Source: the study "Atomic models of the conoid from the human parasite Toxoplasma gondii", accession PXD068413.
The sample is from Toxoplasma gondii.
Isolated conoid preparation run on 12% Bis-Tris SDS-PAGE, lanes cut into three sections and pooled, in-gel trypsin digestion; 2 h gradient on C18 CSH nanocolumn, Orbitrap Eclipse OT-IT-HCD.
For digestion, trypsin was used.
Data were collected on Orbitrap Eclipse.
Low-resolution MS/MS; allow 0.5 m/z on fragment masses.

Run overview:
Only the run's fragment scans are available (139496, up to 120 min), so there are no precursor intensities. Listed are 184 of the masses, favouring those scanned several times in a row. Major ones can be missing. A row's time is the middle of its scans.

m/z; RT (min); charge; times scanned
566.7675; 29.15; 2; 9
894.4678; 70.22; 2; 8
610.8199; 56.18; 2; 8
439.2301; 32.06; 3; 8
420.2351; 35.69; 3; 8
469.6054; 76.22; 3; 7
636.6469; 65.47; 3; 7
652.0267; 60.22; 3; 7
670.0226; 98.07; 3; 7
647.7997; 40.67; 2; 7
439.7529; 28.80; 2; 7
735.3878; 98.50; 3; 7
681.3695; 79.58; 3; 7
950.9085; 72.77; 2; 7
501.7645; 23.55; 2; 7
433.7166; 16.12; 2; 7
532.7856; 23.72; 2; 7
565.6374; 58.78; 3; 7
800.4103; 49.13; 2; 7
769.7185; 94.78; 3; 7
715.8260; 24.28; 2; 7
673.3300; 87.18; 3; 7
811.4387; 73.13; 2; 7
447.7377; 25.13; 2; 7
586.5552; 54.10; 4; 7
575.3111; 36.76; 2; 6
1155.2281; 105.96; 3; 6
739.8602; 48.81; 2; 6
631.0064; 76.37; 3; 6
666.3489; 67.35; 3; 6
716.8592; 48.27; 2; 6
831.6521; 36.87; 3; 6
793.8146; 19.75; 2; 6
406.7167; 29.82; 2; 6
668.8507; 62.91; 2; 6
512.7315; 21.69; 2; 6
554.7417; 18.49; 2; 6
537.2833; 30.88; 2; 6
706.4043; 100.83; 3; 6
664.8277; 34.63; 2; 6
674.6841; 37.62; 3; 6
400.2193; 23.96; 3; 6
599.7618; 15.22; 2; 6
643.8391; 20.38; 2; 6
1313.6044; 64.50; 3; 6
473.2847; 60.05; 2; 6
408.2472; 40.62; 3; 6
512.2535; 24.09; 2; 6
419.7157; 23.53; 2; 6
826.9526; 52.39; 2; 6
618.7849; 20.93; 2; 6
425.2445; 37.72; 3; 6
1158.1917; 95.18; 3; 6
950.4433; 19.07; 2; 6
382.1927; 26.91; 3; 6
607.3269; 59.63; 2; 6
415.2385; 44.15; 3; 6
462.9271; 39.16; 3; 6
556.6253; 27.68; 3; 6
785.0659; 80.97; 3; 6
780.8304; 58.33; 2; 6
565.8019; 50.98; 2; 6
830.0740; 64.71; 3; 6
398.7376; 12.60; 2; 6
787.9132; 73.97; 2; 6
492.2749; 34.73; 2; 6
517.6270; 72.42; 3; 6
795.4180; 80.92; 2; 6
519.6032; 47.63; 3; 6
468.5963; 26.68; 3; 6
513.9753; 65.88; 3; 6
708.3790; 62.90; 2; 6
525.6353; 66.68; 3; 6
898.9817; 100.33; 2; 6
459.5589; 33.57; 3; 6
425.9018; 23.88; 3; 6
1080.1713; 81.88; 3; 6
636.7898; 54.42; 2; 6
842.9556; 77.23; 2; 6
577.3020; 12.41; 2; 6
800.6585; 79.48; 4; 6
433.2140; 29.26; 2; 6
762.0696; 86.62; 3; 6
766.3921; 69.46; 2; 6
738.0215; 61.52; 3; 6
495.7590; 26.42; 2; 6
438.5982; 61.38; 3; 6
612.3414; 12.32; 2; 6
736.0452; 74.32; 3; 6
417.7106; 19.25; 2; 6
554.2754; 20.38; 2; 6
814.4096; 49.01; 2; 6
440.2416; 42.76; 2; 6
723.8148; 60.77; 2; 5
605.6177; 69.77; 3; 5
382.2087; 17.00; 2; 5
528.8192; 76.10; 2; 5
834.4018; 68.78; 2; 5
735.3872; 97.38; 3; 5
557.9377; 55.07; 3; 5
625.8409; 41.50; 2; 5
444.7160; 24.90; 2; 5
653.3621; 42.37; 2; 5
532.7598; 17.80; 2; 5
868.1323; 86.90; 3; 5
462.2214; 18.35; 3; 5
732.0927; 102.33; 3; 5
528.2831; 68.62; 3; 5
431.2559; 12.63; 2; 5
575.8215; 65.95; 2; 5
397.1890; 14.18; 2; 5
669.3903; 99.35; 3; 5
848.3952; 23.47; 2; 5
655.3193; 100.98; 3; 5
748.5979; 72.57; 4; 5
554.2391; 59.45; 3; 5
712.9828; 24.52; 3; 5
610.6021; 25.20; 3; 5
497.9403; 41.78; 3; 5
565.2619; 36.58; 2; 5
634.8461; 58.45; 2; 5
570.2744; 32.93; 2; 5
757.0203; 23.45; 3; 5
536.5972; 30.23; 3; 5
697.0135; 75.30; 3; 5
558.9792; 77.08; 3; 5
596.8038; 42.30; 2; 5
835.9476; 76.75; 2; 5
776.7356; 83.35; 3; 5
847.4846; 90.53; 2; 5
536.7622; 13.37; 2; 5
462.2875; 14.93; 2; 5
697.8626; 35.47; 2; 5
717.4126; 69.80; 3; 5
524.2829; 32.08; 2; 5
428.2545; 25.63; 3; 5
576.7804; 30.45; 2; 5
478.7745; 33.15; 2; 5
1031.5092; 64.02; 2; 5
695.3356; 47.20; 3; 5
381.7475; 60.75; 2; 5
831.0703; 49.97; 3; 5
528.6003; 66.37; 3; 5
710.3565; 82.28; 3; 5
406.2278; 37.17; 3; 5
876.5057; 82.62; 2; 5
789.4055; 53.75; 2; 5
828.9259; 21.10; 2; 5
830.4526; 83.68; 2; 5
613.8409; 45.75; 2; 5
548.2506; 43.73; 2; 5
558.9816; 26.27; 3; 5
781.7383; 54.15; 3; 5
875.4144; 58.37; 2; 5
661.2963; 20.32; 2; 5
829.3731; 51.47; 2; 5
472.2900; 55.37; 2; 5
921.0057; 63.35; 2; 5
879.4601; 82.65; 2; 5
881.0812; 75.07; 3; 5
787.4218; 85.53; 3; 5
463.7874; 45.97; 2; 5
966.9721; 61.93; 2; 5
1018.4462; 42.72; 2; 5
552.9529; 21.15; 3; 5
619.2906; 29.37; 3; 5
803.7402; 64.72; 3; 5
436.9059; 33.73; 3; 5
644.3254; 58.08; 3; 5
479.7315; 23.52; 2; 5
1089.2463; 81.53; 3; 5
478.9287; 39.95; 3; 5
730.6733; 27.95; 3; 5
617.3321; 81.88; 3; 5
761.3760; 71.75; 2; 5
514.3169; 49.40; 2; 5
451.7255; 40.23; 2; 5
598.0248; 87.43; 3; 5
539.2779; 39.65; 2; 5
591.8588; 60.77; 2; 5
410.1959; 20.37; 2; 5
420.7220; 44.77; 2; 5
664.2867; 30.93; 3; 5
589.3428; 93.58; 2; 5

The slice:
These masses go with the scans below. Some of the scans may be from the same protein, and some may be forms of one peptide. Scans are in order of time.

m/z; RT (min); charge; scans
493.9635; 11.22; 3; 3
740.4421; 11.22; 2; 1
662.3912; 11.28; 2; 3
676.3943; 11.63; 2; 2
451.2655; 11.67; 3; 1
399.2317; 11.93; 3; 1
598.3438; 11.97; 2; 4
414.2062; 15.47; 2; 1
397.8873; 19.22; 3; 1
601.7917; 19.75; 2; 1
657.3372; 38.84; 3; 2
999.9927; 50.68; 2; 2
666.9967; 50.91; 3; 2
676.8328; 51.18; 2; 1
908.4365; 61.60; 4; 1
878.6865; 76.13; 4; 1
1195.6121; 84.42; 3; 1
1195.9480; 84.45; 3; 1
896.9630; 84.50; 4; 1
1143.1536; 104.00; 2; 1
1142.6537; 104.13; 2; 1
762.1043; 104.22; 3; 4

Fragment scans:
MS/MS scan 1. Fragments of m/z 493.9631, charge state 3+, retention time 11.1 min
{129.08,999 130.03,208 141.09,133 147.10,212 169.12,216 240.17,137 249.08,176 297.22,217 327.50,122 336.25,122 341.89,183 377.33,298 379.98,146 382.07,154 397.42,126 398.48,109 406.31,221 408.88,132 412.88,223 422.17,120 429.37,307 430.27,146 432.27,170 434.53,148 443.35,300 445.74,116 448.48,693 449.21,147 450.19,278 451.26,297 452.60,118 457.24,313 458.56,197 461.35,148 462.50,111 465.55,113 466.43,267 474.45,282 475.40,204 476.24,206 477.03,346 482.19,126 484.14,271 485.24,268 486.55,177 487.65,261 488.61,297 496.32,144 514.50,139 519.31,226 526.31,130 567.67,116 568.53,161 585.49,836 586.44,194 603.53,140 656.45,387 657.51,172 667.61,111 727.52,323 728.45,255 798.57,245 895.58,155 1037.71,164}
Suggested sequence: RAASAKPAAAAAPAKK
Conf.: very strong, 99%
Competing matches: none
Annotation: y1-H2O or a1 (129.08), y1 (147.10), b7 2+ (341.89), b8 2+ (377.33), b9 2+ (412.88), a5 (429.37), y4 (443.35), y10 2+ or b10 2+ (448.48), b5 (457.24), b11 2+ (484.14), y5 (514.50), b12 2+ (519.31), y6 (585.49), y6 isotope (586.44), b14 2+ (603.53), y7 (656.45), y7 isotope (657.51), b15 2+ (667.61), y8 (727.52), y9 (798.57), y10 or b10 (895.58), b12 (1037.71)

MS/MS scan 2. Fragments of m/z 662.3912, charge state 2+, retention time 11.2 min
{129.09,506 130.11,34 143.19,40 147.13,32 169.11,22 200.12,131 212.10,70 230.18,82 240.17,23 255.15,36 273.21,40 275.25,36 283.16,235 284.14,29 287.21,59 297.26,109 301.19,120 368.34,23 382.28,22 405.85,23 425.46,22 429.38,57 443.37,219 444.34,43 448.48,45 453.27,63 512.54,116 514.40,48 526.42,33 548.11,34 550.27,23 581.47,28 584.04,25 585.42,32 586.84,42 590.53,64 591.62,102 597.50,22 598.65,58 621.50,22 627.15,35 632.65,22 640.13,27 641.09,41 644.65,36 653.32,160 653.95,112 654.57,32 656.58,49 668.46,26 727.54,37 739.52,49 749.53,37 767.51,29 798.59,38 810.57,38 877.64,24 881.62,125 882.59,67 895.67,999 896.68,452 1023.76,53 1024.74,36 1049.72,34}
Against scan 1, this peptide measures about 156.10 Da lighter. Shared peaks include that scan's y1, y4, y5, y6, y7, y8 and y9. Moved by the same mass: scan 1's b5 to 301.19 (b4 here), b12 to 881.62 (b11 here).
Suggested sequence: AASAKPAAAAAPAKK
Conf.: very strong, 99%
Competing matches: none
Annotation: y1-H2O (129.09), b2 (143.19), y1 (147.13), b3 (230.18), a4 (273.21), y2 (275.25), b4-H2O (283.16), b4 (301.19), y4-H2O (425.46), b5 (429.38), y4 (443.37), y4 isotope (444.34), y11 2+ (512.54), y5 (514.40), b6 (526.42), y6 (585.42), y13 2+ (591.62), b7 (597.50), prec-H2O 2+ (653.32), y7 (656.58), b8 (668.46), y8 (727.54), b9 (739.52), y9 (798.59), b10 (810.57), y10-H2O (877.64), b11 (881.62), b11 isotope (882.59), y10 (895.67), y10 isotope (896.68), y11 (1023.76), y11 isotope (1024.74), b13 (1049.72)

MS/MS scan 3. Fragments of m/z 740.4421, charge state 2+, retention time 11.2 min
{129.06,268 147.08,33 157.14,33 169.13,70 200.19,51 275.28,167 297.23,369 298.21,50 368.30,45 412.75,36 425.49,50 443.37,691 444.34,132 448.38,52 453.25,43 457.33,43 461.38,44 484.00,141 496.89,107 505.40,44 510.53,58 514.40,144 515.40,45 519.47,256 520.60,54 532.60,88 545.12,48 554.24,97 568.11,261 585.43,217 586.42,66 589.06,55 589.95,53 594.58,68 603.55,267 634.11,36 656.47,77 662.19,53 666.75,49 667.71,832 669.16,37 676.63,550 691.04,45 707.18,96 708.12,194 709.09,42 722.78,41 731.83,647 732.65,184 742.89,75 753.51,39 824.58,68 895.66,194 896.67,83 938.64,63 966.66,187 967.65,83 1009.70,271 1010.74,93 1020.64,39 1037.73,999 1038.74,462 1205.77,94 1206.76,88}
The same neutral mass as scan 1, in a different charge state and at about the same time. Shared peaks include that scan's b12, b12 2+, b14 2+, b15 2+, y1, y4, y5 and y7.
Suggested sequence: RAASAKPAAAAAPAKK
Conf.: very strong, 99%
Competing matches: none
Annotation: a1 or y1-H2O (129.06), y1 (147.08), a2 (200.19), y2 (275.28), b4-H2O (368.30), y4 (443.37), y4 isotope (444.34), b5 (457.33), b11 2+ (484.00), y5 (514.40), y5 isotope (515.40), b12 2+ (519.47), b13 2+ (568.11), b6 or y6 (585.43), b14 2+ (603.55), y7 (656.47), b15 2+ (667.71), prec-H2O 2+ (731.83), b8 (753.51), b9 (824.58), y10 (895.66), y10 isotope (896.67), a11 (938.64), b11 (966.66), b11 isotope (967.65), a12 (1009.70), b12-NH3 (1020.64), b12 (1037.73), b12 isotope (1038.74), b14 (1205.77), b14 isotope (1206.76)

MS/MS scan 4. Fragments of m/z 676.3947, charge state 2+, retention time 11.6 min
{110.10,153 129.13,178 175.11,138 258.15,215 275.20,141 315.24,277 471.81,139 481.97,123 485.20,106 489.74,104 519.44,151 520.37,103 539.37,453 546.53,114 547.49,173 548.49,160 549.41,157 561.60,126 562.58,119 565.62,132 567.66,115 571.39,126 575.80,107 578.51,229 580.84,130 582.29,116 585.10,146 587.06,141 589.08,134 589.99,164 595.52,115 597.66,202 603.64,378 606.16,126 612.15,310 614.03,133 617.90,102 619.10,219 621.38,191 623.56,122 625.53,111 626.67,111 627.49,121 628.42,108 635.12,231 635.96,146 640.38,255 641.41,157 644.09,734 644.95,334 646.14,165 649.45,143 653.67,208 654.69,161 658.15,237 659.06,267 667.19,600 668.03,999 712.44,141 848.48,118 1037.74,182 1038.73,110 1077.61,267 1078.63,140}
Suggested sequence: unidentified

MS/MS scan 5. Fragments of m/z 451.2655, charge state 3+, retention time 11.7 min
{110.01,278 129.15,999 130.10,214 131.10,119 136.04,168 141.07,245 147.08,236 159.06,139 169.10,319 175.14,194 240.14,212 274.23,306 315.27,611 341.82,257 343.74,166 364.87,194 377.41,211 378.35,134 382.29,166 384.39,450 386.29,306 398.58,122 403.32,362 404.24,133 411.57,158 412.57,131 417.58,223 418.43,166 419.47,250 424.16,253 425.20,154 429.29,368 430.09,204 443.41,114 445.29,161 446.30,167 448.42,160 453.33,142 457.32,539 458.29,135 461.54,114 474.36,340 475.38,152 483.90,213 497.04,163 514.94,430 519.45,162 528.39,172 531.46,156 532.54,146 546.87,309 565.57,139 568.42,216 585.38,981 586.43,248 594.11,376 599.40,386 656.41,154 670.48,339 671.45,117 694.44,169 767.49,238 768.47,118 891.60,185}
Against scan 1, this peptide measures about 128.09 Da lighter. Shared peaks include scan 1's b7 2+, b8 2+, b12 2+ and y1. Shifted by that mass: that scan's y4 to 315.27 (y3 here), y7 to 528.39 (y6 here), y8 to 599.40 (y7 here), y9 to 670.48 (y8 here).
Suggested sequence: RAASAKPAAAAAPAK
Conf.: very strong, 99%
Competing matches: none
Annotation: a1 or y1-H2O (129.15), y1 (147.08), y3 (315.27), b7 2+ (341.82), b8 2+ (377.41), y9 2+ (384.39), y4 or b4 (386.29), y10 2+ or b10 2+ (448.42), y5 or b5 (457.32), y11 2+ or b11 2+ (483.90), b12 2+ (519.45), y6 (528.39), b6 (585.38), b6 isotope (586.43), y7 (599.40), y8 (670.48), y8 isotope (671.45), y9 (767.49), y9 isotope (768.47)

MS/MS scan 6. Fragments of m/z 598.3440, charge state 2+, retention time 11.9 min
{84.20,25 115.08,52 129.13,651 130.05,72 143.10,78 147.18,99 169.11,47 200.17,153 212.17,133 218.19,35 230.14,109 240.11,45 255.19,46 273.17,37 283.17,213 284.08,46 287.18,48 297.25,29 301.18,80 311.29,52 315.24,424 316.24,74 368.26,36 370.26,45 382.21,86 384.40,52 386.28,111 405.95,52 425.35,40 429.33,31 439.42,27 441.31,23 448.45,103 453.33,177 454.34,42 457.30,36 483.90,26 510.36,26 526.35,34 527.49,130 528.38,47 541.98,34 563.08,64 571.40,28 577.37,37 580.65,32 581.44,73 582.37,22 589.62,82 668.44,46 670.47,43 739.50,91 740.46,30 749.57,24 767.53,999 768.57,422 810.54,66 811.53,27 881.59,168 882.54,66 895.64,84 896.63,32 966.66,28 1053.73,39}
Relative to scan 2, this peptide measures about 128.09 Da lighter. Shared peaks include that scan's b4, b5, b6, b8, b9, b10, b11 and y1. Moved by the same mass: that scan's y4 to 315.24 (y3 here), y5 to 386.28 (y4 here), y6 to 457.30 (y5 here), y7 to 528.38 (y6 here), y9 to 670.47 (y8 here).
Suggested sequence: AASAKPAAAAAPAK
Conf.: very strong, 99%
Competing matches: none
Annotation: a2 (115.08), y1-H2O (129.13), b2 (143.10), y1 (147.18), y2-H2O (200.17), b3-H2O (212.17), y2 (218.19), b3 (230.14), a4 (273.17), b4-H2O (283.17), y3-H2O (297.25), b4 (301.18), y3 (315.24), y4-H2O (368.26), y9 2+ (384.40), y4 (386.28), b5 (429.33), y10 2+ (448.45), y5 (457.30), y11 2+ (483.90), y6-H2O (510.36), b6 (526.35), y12 2+ (527.49), y6 (528.38), y13 2+ (563.08), y7-H2O (581.44), prec-H2O 2+ (589.62), b8 (668.44), y8 (670.47), b9 (739.50), b9 isotope (740.46), y9 (767.53), y9 isotope (768.57), b10 (810.54), b10 isotope (811.53), b11 (881.59), b11 isotope (882.54), y10 (895.64), y10 isotope (896.63), y11 (966.66), y12 (1053.73)

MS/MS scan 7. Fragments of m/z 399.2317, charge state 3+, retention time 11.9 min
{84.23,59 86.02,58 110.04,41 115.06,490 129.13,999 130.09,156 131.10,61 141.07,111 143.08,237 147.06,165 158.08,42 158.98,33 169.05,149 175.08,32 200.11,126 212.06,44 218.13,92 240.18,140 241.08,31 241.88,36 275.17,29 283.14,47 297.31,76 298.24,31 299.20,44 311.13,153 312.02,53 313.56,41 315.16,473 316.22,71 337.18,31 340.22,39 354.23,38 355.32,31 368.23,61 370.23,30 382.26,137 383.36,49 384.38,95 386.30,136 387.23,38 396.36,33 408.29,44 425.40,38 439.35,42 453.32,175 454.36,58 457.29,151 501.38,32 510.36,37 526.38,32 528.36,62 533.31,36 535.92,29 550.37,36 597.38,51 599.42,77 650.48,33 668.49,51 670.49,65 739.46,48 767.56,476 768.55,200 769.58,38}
The same neutral mass as scan 6, at another charge and at about the same time. Recurring here: that scan's y2, y3, y4, y5, y6, y8, y9 and y9 2+.
Suggested sequence: AASAKPAAAAAPAK
Conf.: very strong, 99%
Competing matches: none
Annotation: a2 (115.06), y1-H2O (129.13), b2 (143.08), y1 (147.06), y2-H2O (200.11), y2 (218.13), b4-H2O (283.14), y3 (315.16), y4-H2O (368.23), y9 2+ (384.38), y4 (386.30), y4 isotope (387.23), y5 (457.29), y6-H2O (510.36), b6 (526.38), y6 (528.36), b7 (597.38), y7 (599.42), b8 (668.49), y8 (670.49), b9 (739.46), y9 (767.56), y9 isotope (768.55)

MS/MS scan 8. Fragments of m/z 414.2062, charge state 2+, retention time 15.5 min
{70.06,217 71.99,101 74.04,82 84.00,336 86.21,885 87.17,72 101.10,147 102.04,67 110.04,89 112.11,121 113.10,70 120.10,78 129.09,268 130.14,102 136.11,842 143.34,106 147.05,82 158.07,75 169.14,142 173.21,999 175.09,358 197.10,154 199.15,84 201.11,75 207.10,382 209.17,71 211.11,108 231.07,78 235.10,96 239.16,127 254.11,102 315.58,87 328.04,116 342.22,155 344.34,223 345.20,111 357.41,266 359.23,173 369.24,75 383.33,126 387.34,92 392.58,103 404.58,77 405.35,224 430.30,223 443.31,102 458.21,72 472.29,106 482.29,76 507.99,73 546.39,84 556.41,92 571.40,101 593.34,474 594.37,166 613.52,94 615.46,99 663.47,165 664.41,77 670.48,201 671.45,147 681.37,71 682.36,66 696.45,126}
Suggested sequence: AYYAPSR
Conf.: strong, 90%
Competing matches: none
Annotation: Imm-P (70.06), Imm-Y (136.11), y1-NH3 (158.07), y1 (175.09), a2 (207.10), b2 (235.10), y3-NH3 (342.22), y3 (359.23), prec-H2O 2+ (405.35), y4 (430.30), y5 (593.34), y5 isotope (594.37)

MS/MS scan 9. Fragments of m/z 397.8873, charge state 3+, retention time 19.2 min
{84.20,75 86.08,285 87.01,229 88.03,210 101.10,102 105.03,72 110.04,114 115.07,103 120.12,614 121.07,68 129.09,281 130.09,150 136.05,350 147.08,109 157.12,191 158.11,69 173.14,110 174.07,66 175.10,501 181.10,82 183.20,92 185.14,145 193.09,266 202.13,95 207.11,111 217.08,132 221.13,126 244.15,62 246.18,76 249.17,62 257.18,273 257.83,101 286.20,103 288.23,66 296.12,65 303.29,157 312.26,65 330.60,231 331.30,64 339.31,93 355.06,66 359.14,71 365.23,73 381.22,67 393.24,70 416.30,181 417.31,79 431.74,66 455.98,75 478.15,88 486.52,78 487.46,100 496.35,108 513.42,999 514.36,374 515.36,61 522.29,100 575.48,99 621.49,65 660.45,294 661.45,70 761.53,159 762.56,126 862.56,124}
Suggested sequence: NSQTTFPLKR
Conf.: very strong, 99%
Competing matches: none
Annotation: Imm-L/I (86.08), Imm-F (120.12), y1-H2O (157.12), y1 (175.10), b2-NH3 (185.14), b2 (202.13), y5 3+ (221.13), y4 2+ (257.18), y2-NH3 (286.20), y2 (303.29), b3-H2O (312.26), y6 2+ (381.22), y3 (416.30), y7 2+ (431.74), y4 (513.42), y4 isotope (514.36), y5 (660.45), y5 isotope (661.45), y6 (761.53), y7 (862.56)

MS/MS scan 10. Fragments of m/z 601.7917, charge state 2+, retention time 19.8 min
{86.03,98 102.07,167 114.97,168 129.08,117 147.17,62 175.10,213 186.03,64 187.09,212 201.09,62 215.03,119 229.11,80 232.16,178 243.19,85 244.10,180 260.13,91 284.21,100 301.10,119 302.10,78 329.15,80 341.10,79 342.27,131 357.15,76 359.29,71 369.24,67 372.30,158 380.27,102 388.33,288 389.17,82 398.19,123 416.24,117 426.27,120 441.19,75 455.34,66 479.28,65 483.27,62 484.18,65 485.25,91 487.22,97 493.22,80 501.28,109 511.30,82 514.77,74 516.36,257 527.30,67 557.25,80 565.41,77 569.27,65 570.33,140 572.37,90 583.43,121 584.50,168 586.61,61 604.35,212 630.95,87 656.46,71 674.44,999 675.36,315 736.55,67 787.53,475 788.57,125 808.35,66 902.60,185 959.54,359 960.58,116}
Suggested sequence: GGEGDLASQGVGR
Conf.: very strong, 99%
Competing matches: none
Annotation: Imm-L/I (86.03), b2 (114.97), y1 (175.10), y2 (232.16), b3 (244.10), b4 (301.10), y4 (388.33), y4 isotope (389.17), b5-H2O (398.19), b5 (416.24), a6 (501.28), b6-H2O (511.30), y5 (516.36), a7 (572.37), y7-H2O (656.46), y7 (674.44), y7 isotope (675.36), y8 (787.53), y8 isotope (788.57), y9 (902.60), y10 (959.54), y10 isotope (960.58)

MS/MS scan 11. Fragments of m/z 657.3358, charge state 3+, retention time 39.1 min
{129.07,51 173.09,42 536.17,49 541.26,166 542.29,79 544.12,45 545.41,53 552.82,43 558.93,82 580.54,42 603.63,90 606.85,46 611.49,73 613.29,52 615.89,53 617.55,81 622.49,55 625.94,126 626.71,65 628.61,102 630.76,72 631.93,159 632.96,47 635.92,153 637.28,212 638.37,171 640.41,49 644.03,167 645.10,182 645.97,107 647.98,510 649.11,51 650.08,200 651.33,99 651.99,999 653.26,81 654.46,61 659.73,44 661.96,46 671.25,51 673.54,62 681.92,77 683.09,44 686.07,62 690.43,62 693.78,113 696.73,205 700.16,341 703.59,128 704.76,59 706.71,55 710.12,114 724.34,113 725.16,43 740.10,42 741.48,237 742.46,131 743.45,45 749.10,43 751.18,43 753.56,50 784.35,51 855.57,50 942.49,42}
Suggested sequence: LPSPQGSSSSTSLSLGTAHR
Conf.: weak, 45%
Competing matches: none
Annotation: y5 (541.26), y5 isotope (542.29), b12 2+ (558.93), y6-NH3 (637.28), prec-H2O 3+ (651.33), y15 2+ or y7-NH3 (724.34), y7 (741.48), y7 isotope (742.46)

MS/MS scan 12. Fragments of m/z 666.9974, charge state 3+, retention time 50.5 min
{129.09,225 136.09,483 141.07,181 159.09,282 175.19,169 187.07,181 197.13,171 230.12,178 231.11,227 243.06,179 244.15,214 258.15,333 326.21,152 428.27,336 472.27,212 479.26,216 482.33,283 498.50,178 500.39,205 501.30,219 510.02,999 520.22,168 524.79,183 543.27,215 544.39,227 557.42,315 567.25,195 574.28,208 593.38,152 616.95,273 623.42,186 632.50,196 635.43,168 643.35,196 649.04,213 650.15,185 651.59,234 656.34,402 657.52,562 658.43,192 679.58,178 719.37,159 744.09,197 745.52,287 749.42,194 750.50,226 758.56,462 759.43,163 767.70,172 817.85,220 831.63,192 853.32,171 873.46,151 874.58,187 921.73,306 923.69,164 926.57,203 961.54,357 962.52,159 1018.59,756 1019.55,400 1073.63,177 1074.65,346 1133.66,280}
Suggested sequence: TGVNQPVAVDPYDNTPSPK
Conf.: very strong, 99%
Competing matches: none
Annotation: Imm-Y (136.09), b2-H2O (141.07), b2 (159.09), y2 (244.15), b3 (258.15), y4 (428.27), b5-H2O or b10-H2O 2+ (482.33), b5 (500.39), y9 2+ (510.02), y10 2+ (567.25), y11 2+ (616.95), y6 (643.35), b8-H2O (749.42), y14 2+ or b8-NH3 (750.50), y7 (758.56), y7 isotope (759.43), b8 (767.70), y9 (1018.59), y9 isotope (1019.55), y10 (1133.66)

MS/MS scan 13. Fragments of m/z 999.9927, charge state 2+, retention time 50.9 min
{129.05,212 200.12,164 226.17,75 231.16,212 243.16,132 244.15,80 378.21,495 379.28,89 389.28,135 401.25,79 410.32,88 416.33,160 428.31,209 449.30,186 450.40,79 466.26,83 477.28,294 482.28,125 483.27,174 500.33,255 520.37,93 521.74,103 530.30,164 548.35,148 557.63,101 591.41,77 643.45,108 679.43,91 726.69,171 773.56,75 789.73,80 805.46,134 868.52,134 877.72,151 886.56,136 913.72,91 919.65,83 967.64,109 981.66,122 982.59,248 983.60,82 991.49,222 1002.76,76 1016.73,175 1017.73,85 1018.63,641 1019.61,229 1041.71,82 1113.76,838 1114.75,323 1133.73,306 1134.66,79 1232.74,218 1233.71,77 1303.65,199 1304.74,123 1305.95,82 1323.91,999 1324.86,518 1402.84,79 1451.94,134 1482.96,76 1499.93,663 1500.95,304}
Same neutral mass as scan 12, at another charge and at about the same time. Recurring here: that scan's b5, y4, y6, y9 and y10.
Suggested sequence: TGVNQPVAVDPYDNTPSPK
Conf.: very strong, 99%
Competing matches: none
Annotation: y2-H2O (226.17), y4-H2O (410.32), y4 (428.31), b5-H2O (482.28), b5-NH3 (483.27), b5 (500.33), y6 (643.45), b7-NH3 (679.43), b10 (981.66), y9 (1018.63), y9 isotope (1019.61), y10 (1133.73), y10 isotope (1134.66), y11 (1232.74), y11 isotope (1233.71), y12 (1303.65), y12 isotope (1304.74), y13 (1402.84), y14-NH3 (1482.96), y14 (1499.93), y14 isotope (1500.95)

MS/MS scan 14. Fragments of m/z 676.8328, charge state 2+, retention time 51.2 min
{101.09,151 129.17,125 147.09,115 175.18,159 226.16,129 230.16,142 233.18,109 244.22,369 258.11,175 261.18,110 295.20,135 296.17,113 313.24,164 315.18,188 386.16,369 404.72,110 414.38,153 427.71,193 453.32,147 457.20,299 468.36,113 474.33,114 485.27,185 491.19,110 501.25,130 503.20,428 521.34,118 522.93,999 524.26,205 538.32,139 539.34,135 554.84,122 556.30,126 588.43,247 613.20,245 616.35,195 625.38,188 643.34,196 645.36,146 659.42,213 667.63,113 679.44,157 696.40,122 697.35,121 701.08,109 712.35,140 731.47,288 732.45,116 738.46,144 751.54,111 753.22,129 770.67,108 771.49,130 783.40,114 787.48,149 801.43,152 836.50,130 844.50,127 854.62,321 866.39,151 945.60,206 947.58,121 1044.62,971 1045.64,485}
Suggested sequence: M[+15.9949]LM[+15.9949]TLDIPGSSR
Conf.: very strong, 99%
Competing matches: none
Annotation: y1 (175.18), a2 (233.18), b2 (261.18), y5-H2O (485.27), b4-H2O (491.19), y5 (503.20), y6 (616.35), y7 (731.47), y7 isotope (732.45), y8 (844.50), y9 (945.60), b8 (947.58)

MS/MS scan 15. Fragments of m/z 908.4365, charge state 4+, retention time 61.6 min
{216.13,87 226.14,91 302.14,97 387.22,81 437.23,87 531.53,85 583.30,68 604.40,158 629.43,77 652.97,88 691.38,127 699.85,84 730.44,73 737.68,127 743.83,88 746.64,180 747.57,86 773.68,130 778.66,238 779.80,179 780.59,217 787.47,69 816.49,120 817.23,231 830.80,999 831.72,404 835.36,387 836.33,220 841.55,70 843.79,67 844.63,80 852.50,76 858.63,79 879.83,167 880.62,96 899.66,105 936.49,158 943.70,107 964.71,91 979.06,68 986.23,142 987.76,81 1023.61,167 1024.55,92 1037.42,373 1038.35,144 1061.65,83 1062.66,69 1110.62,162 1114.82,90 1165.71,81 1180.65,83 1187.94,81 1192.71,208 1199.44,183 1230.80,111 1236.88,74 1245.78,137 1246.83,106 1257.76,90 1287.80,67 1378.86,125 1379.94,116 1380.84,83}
Suggested sequence: TAEGAAGATKPPHLLASLPSSDPGM[+15.9949]FSSTGSSPTGSSR
Conf.: strong, 90%
Competing matches: none
Annotation: b3 (302.14), y6 (604.40), y7 (691.38), b9 (730.44), b17 2+ (787.47), y9 (835.36), y9 isotope (836.33), b10-NH3 (841.55), b10 (858.63), y10 (936.49), y11 (1023.61), y11 isotope (1024.55), b22 2+ (1037.42), y12 (1110.62), b25 2+ (1187.94), y13 (1257.76)

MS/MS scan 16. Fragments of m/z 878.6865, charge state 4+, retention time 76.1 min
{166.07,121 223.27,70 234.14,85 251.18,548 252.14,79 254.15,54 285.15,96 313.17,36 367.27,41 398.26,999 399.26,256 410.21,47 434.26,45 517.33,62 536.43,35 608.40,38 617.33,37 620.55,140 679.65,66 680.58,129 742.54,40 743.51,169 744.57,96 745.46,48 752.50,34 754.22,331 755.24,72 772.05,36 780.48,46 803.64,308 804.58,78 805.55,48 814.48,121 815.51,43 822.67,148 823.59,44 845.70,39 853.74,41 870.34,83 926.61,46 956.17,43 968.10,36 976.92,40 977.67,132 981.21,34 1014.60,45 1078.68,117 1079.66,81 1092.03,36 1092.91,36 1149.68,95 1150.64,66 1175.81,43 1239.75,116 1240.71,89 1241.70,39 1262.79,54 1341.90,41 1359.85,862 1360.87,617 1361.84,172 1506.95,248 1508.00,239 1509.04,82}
Suggested sequence: NSTVDPGASSSSGVSGVAQAFPGVLPGSVM[+15.9949]HQALQR
Conf.: strong, 90%
Competing matches: none
Annotation: b3-H2O or y2-H2O (285.15), y3-H2O (398.26), y3-H2O isotope (399.26), b5 (517.33), y11 2+ (620.55), y6 (752.50), b18-H2O 2+ (772.05), y15 2+ (803.64), y11 (1239.75), y11 isotope (1240.71)

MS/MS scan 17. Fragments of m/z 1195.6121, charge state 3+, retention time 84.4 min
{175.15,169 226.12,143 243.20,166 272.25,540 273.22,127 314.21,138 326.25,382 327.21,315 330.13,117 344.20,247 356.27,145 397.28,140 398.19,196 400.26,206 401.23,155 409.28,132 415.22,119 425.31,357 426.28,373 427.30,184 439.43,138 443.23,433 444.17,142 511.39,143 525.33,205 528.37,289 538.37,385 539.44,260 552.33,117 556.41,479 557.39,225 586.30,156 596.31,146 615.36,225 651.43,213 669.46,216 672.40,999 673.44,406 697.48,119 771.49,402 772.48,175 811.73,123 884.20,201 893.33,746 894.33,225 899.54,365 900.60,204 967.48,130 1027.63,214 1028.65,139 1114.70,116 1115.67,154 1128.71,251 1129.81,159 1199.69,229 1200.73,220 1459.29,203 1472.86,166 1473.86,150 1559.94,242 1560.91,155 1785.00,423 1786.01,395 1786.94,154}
Suggested sequence: LETVLIPSAAVVATGGSSFPQSGTDATQQVGSQQPR
Conf.: very strong, 99%
Competing matches: none
Annotation: y1 (175.15), b2 (243.20), y2 (272.25), b3-H2O (326.25), b3 (344.20), y3 (400.26), b4-H2O (425.31), b4 (443.23), b4 isotope (444.17), y4-NH3 (511.39), y4 (528.37), b5-H2O (538.37), b5 (556.41), b5 isotope (557.39), y5 (615.36), b6-H2O (651.43), b6 (669.46), y6 (672.40), y6 isotope (673.44), y7 (771.49), y7 isotope (772.48), y17 2+ (893.33), y8 (899.54), y8 isotope (900.60), y9 (1027.63), y9 isotope (1028.65), y10 (1128.71), y10 isotope (1129.81), y11 (1199.69), y14 (1472.86), y14 isotope (1473.86), y15 (1559.94), y15 isotope (1560.91), y17 (1785.00), y17 isotope (1786.01)

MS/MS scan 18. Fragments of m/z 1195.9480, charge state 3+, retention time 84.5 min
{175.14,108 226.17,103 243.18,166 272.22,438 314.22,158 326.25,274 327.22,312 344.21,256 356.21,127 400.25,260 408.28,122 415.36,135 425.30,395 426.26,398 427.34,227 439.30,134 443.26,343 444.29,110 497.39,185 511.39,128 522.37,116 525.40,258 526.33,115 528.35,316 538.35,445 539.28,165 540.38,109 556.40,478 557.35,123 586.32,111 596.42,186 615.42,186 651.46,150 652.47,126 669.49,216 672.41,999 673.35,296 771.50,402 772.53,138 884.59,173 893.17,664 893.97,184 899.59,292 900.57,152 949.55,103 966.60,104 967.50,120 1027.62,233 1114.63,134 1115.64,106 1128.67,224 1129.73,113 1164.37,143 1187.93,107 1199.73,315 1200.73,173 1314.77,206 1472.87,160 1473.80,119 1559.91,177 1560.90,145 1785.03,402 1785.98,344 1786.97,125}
Suggested sequence: LETVLIPSAAVVATGGSSFPQSGTDATQQVGSQQPR with an M+1 precursor
Conf.: very strong, 99%
Competing matches: none
Annotation: y1 (175.14), b2 (243.18), y2 (272.22), b3-H2O (326.25), b3 (344.21), y3 (400.25), a4 (415.36), b4-H2O (425.30), b4 (443.26), b4 isotope (444.29), y4-NH3 (511.39), y4 (528.35), b5-H2O (538.35), b5-H2O isotope (539.28), b5 (556.40), b5 isotope (557.35), y5 (615.42), b6-H2O (651.46), b6 (669.49), y6 (672.41), y6 isotope (673.35), y7 (771.50), y7 isotope (772.53), y17 2+ (893.17), y8 (899.59), y8 isotope (900.57), b20 2+ (949.55), y18 2+ (966.60), y9 (1027.62), y10 (1128.67), y10 isotope (1129.73), y11 (1199.73), y11 isotope (1200.73), y12 (1314.77), y14 (1472.87), y14 isotope (1473.80), y15 (1559.91), y15 isotope (1560.90), y17 (1785.03), y17 isotope (1785.98)

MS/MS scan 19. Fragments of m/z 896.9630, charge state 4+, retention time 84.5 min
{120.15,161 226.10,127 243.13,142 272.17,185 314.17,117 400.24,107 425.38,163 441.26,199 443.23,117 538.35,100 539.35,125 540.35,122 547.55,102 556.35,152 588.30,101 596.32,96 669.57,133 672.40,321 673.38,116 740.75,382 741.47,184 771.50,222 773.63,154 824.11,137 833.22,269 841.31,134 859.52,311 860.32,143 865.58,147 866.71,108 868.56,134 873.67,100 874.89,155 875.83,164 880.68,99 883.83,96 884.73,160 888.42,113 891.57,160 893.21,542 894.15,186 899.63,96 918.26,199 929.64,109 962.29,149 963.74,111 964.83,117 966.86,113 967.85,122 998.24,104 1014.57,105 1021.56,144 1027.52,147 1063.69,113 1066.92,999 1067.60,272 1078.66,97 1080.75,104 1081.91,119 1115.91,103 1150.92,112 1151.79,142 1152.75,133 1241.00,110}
The same neutral mass as scan 17, in a different charge state and at about the same time. Shared peaks include that scan's b5, b6, y2, y3, y6, y7, y8 and y9.
Suggested sequence: LETVLIPSAAVVATGGSSFPQSGTDATQQVGSQQPR
Conf.: strong, 90%
Competing matches: none
Annotation: Imm-F (120.15), b2 (243.13), y2 (272.17), y3 (400.24), b4 (443.23), b5-H2O (538.35), b5 (556.35), b6 (669.57), y6 (672.40), y6 isotope (673.38), b16 2+ (740.75), y7 (771.50), y8 (899.63), y9 (1027.52), y21 2+ (1081.91)

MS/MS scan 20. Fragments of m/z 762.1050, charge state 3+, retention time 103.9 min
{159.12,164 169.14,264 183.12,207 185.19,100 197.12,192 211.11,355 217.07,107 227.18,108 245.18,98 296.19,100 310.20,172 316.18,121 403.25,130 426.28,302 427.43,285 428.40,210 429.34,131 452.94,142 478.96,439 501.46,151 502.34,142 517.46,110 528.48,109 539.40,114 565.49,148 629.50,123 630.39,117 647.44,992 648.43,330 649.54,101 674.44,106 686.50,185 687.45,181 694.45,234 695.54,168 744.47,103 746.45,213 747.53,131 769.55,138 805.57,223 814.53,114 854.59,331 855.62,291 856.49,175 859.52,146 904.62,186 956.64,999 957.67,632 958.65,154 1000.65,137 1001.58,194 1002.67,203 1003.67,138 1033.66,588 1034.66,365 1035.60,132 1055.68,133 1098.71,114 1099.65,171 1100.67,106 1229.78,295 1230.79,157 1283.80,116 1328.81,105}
Suggested sequence: EPLPPGTLVEPVVPLVPFAANK
Conf.: strong, 90%
Competing matches: none
Annotation: b2 (227.18), y4 (403.25), y9 2+ (478.96), y10 2+ (528.48), y6 (647.44), y6 isotope (648.43), b7-H2O (674.44), y7 (746.45), y7 isotope (747.53), b8 (805.57), y8 (859.52), b9 (904.62), y9 (956.64), y9 isotope (957.67), b10 (1033.66), b10 isotope (1034.66), y10 (1055.68), b12 (1229.78), b12 isotope (1230.79), b13 (1328.81)

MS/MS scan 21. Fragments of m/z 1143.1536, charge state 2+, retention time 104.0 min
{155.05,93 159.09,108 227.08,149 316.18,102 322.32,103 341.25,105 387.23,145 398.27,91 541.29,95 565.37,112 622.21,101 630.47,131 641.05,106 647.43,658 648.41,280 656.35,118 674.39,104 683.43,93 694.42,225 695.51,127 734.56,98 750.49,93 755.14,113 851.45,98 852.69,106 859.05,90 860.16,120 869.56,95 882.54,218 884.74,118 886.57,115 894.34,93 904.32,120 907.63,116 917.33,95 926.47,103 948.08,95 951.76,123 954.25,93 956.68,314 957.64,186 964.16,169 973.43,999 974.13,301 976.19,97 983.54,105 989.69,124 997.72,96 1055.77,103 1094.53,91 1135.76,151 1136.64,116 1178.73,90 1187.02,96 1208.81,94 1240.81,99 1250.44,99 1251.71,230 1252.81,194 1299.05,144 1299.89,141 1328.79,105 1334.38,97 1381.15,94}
Suggested sequence: EPLPPGTLVEPVVPLVPFAANK with an M+1 precursor
Conf.: strong, 90%
Competing matches: none
Annotation: b2 (227.08), y6 (647.43), y6 isotope (648.41), b7-H2O (674.39), b9-H2O (886.57), b9 (904.32), y9 (956.68), y9 isotope (957.64), y19 2+ (973.43), y10 (1055.77), y12 (1251.71), y12 isotope (1252.81), b13 (1328.79)

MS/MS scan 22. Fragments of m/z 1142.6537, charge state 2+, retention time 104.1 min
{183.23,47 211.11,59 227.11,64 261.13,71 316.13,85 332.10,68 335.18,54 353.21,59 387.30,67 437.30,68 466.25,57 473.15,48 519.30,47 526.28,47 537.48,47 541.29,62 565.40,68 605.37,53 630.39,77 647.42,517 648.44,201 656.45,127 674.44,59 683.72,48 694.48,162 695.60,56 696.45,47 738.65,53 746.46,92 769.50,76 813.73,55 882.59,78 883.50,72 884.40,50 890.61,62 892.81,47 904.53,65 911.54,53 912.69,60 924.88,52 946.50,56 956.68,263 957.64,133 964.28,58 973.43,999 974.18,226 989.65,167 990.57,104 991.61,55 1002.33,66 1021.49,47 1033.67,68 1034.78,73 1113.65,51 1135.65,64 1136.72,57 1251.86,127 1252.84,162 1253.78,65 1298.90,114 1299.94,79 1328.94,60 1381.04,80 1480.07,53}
The same neutral mass as scan 20, in a different charge state and at about the same time. The peaks in common include that scan's b2, b9, b10, b13, y6, y7 and y9.
Suggested sequence: EPLPPGTLVEPVVPLVPFAANK
Conf.: very strong, 99%
Competing matches: none
Annotation: b2 (227.11), y2 (261.13), b4 (437.30), y6-NH3 (630.39), y6 (647.42), y6 isotope (648.44), b7-H2O (674.44), y7 (746.46), b9 (904.53), y9 (956.68), y9 isotope (957.64), y19 2+ (973.43), b10 (1033.67), y12 (1251.86), b13 (1328.94), y13 (1381.04), y14 (1480.07)

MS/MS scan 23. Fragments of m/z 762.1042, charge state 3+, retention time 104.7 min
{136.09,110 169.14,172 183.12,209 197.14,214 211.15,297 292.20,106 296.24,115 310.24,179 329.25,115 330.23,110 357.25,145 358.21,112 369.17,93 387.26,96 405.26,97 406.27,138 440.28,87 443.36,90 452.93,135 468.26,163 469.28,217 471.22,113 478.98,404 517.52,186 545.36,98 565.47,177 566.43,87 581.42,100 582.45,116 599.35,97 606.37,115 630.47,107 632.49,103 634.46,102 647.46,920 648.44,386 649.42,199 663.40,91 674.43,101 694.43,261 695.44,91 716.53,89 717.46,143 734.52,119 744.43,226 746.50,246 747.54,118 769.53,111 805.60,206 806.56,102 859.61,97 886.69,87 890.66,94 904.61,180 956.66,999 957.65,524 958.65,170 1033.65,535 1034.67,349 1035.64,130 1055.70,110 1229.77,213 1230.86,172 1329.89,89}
The same neutral mass as scan 22, in a different charge state. Shared peaks include that scan's b9, b10, y6, y7 and y9.
Suggested sequence: EPLPPGTLVEPVVPLVPFAANK
Conf.: strong, 90%
Competing matches: none
Annotation: y9 2+ (478.98), b12-H2O 2+ (606.37), y6 (647.46), y6 isotope (648.44), b7-H2O (674.43), y7 (746.50), y7 isotope (747.54), b8 (805.60), b8 isotope (806.56), y8 (859.61), b9 (904.61), y9 (956.66), y9 isotope (957.65), b10 (1033.65), b10 isotope (1034.67), y10 (1055.70), b12 (1229.77), b12 isotope (1230.86)

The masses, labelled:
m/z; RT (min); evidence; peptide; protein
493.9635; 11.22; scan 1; RAASAKPAAAAAPAKK; Histone H1 (A0A125YI75)
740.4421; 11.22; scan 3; RAASAKPAAAAAPAKK; Histone H1 (A0A125YI75)
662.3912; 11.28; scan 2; AASAKPAAAAAPAKK; Histone H1 (A0A125YI75)
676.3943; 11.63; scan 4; no label; -
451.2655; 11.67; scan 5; RAASAKPAAAAAPAK; Histone H1 (A0A125YI75)
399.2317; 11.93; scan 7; AASAKPAAAAAPAK; Histone H1 (A0A125YI75)
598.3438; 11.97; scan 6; AASAKPAAAAAPAK; Histone H1 (A0A125YI75)
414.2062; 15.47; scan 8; AYYAPSR; Omega secalin, putative (S8EZU9)
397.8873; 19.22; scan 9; NSQTTFPLKR; Omega secalin, putative (S8EZU9)
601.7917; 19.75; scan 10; GGEGDLASQGVGR; Omega secalin, putative (S8EZU9)
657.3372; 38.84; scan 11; LPSPQGSSSSTSLSLGTAHR (only a guess); Omega secalin, putative (S8EZU9), if the peptide is right
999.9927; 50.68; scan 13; TGVNQPVAVDPYDNTPSPK; Omega secalin, putative (S8EZU9)
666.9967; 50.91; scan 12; TGVNQPVAVDPYDNTPSPK; Omega secalin, putative (S8EZU9)
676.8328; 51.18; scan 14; M[+15.9949]LM[+15.9949]TLDIPGSSR; Omega secalin, putative (S8EZU9)
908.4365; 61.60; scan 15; TAEGAAGATKPPHLLASLPSSDPGM[+15.9949]FSSTGSSPTGSSR; Omega secalin, putative (S8EZU9)
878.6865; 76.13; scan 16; NSTVDPGASSSSGVSGVAQAFPGVLPGSVM[+15.9949]HQALQR; Omega secalin, putative (S8EZU9)
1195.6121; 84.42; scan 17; LETVLIPSAAVVATGGSSFPQSGTDATQQVGSQQPR; Omega secalin, putative (S8EZU9)
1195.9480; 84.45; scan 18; LETVLIPSAAVVATGGSSFPQSGTDATQQVGSQQPR with an M+1 precursor; Omega secalin, putative (S8EZU9)
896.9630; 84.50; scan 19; LETVLIPSAAVVATGGSSFPQSGTDATQQVGSQQPR; Omega secalin, putative (S8EZU9)
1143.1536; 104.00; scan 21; EPLPPGTLVEPVVPLVPFAANK with an M+1 precursor; Omega secalin, putative (S8EZU9)
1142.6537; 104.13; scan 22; EPLPPGTLVEPVVPLVPFAANK; Omega secalin, putative (S8EZU9)
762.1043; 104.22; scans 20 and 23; EPLPPGTLVEPVVPLVPFAANK; Omega secalin, putative (S8EZU9)

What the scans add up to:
- Scans 1, 2, 3, 5, 6 and 7: 4 peptides of Histone H1 (TGME49_315570, A0A125YI75). These scans cover residues 40-55 of its 91 residues.
- Scans 8, 9, 10, 12, 13, 14, 15, 16, 17, 18, 19, 20, 21, 22 and 23: 9 peptides of Omega secalin, putative (TGME49_231960, S8EZU9). These scans cover residues 348-383, 407-438, 446-483, 504-535, 539-574, 1125-1136 and 1142-1148 of its 1904 residues. Scan 11 may belong here too.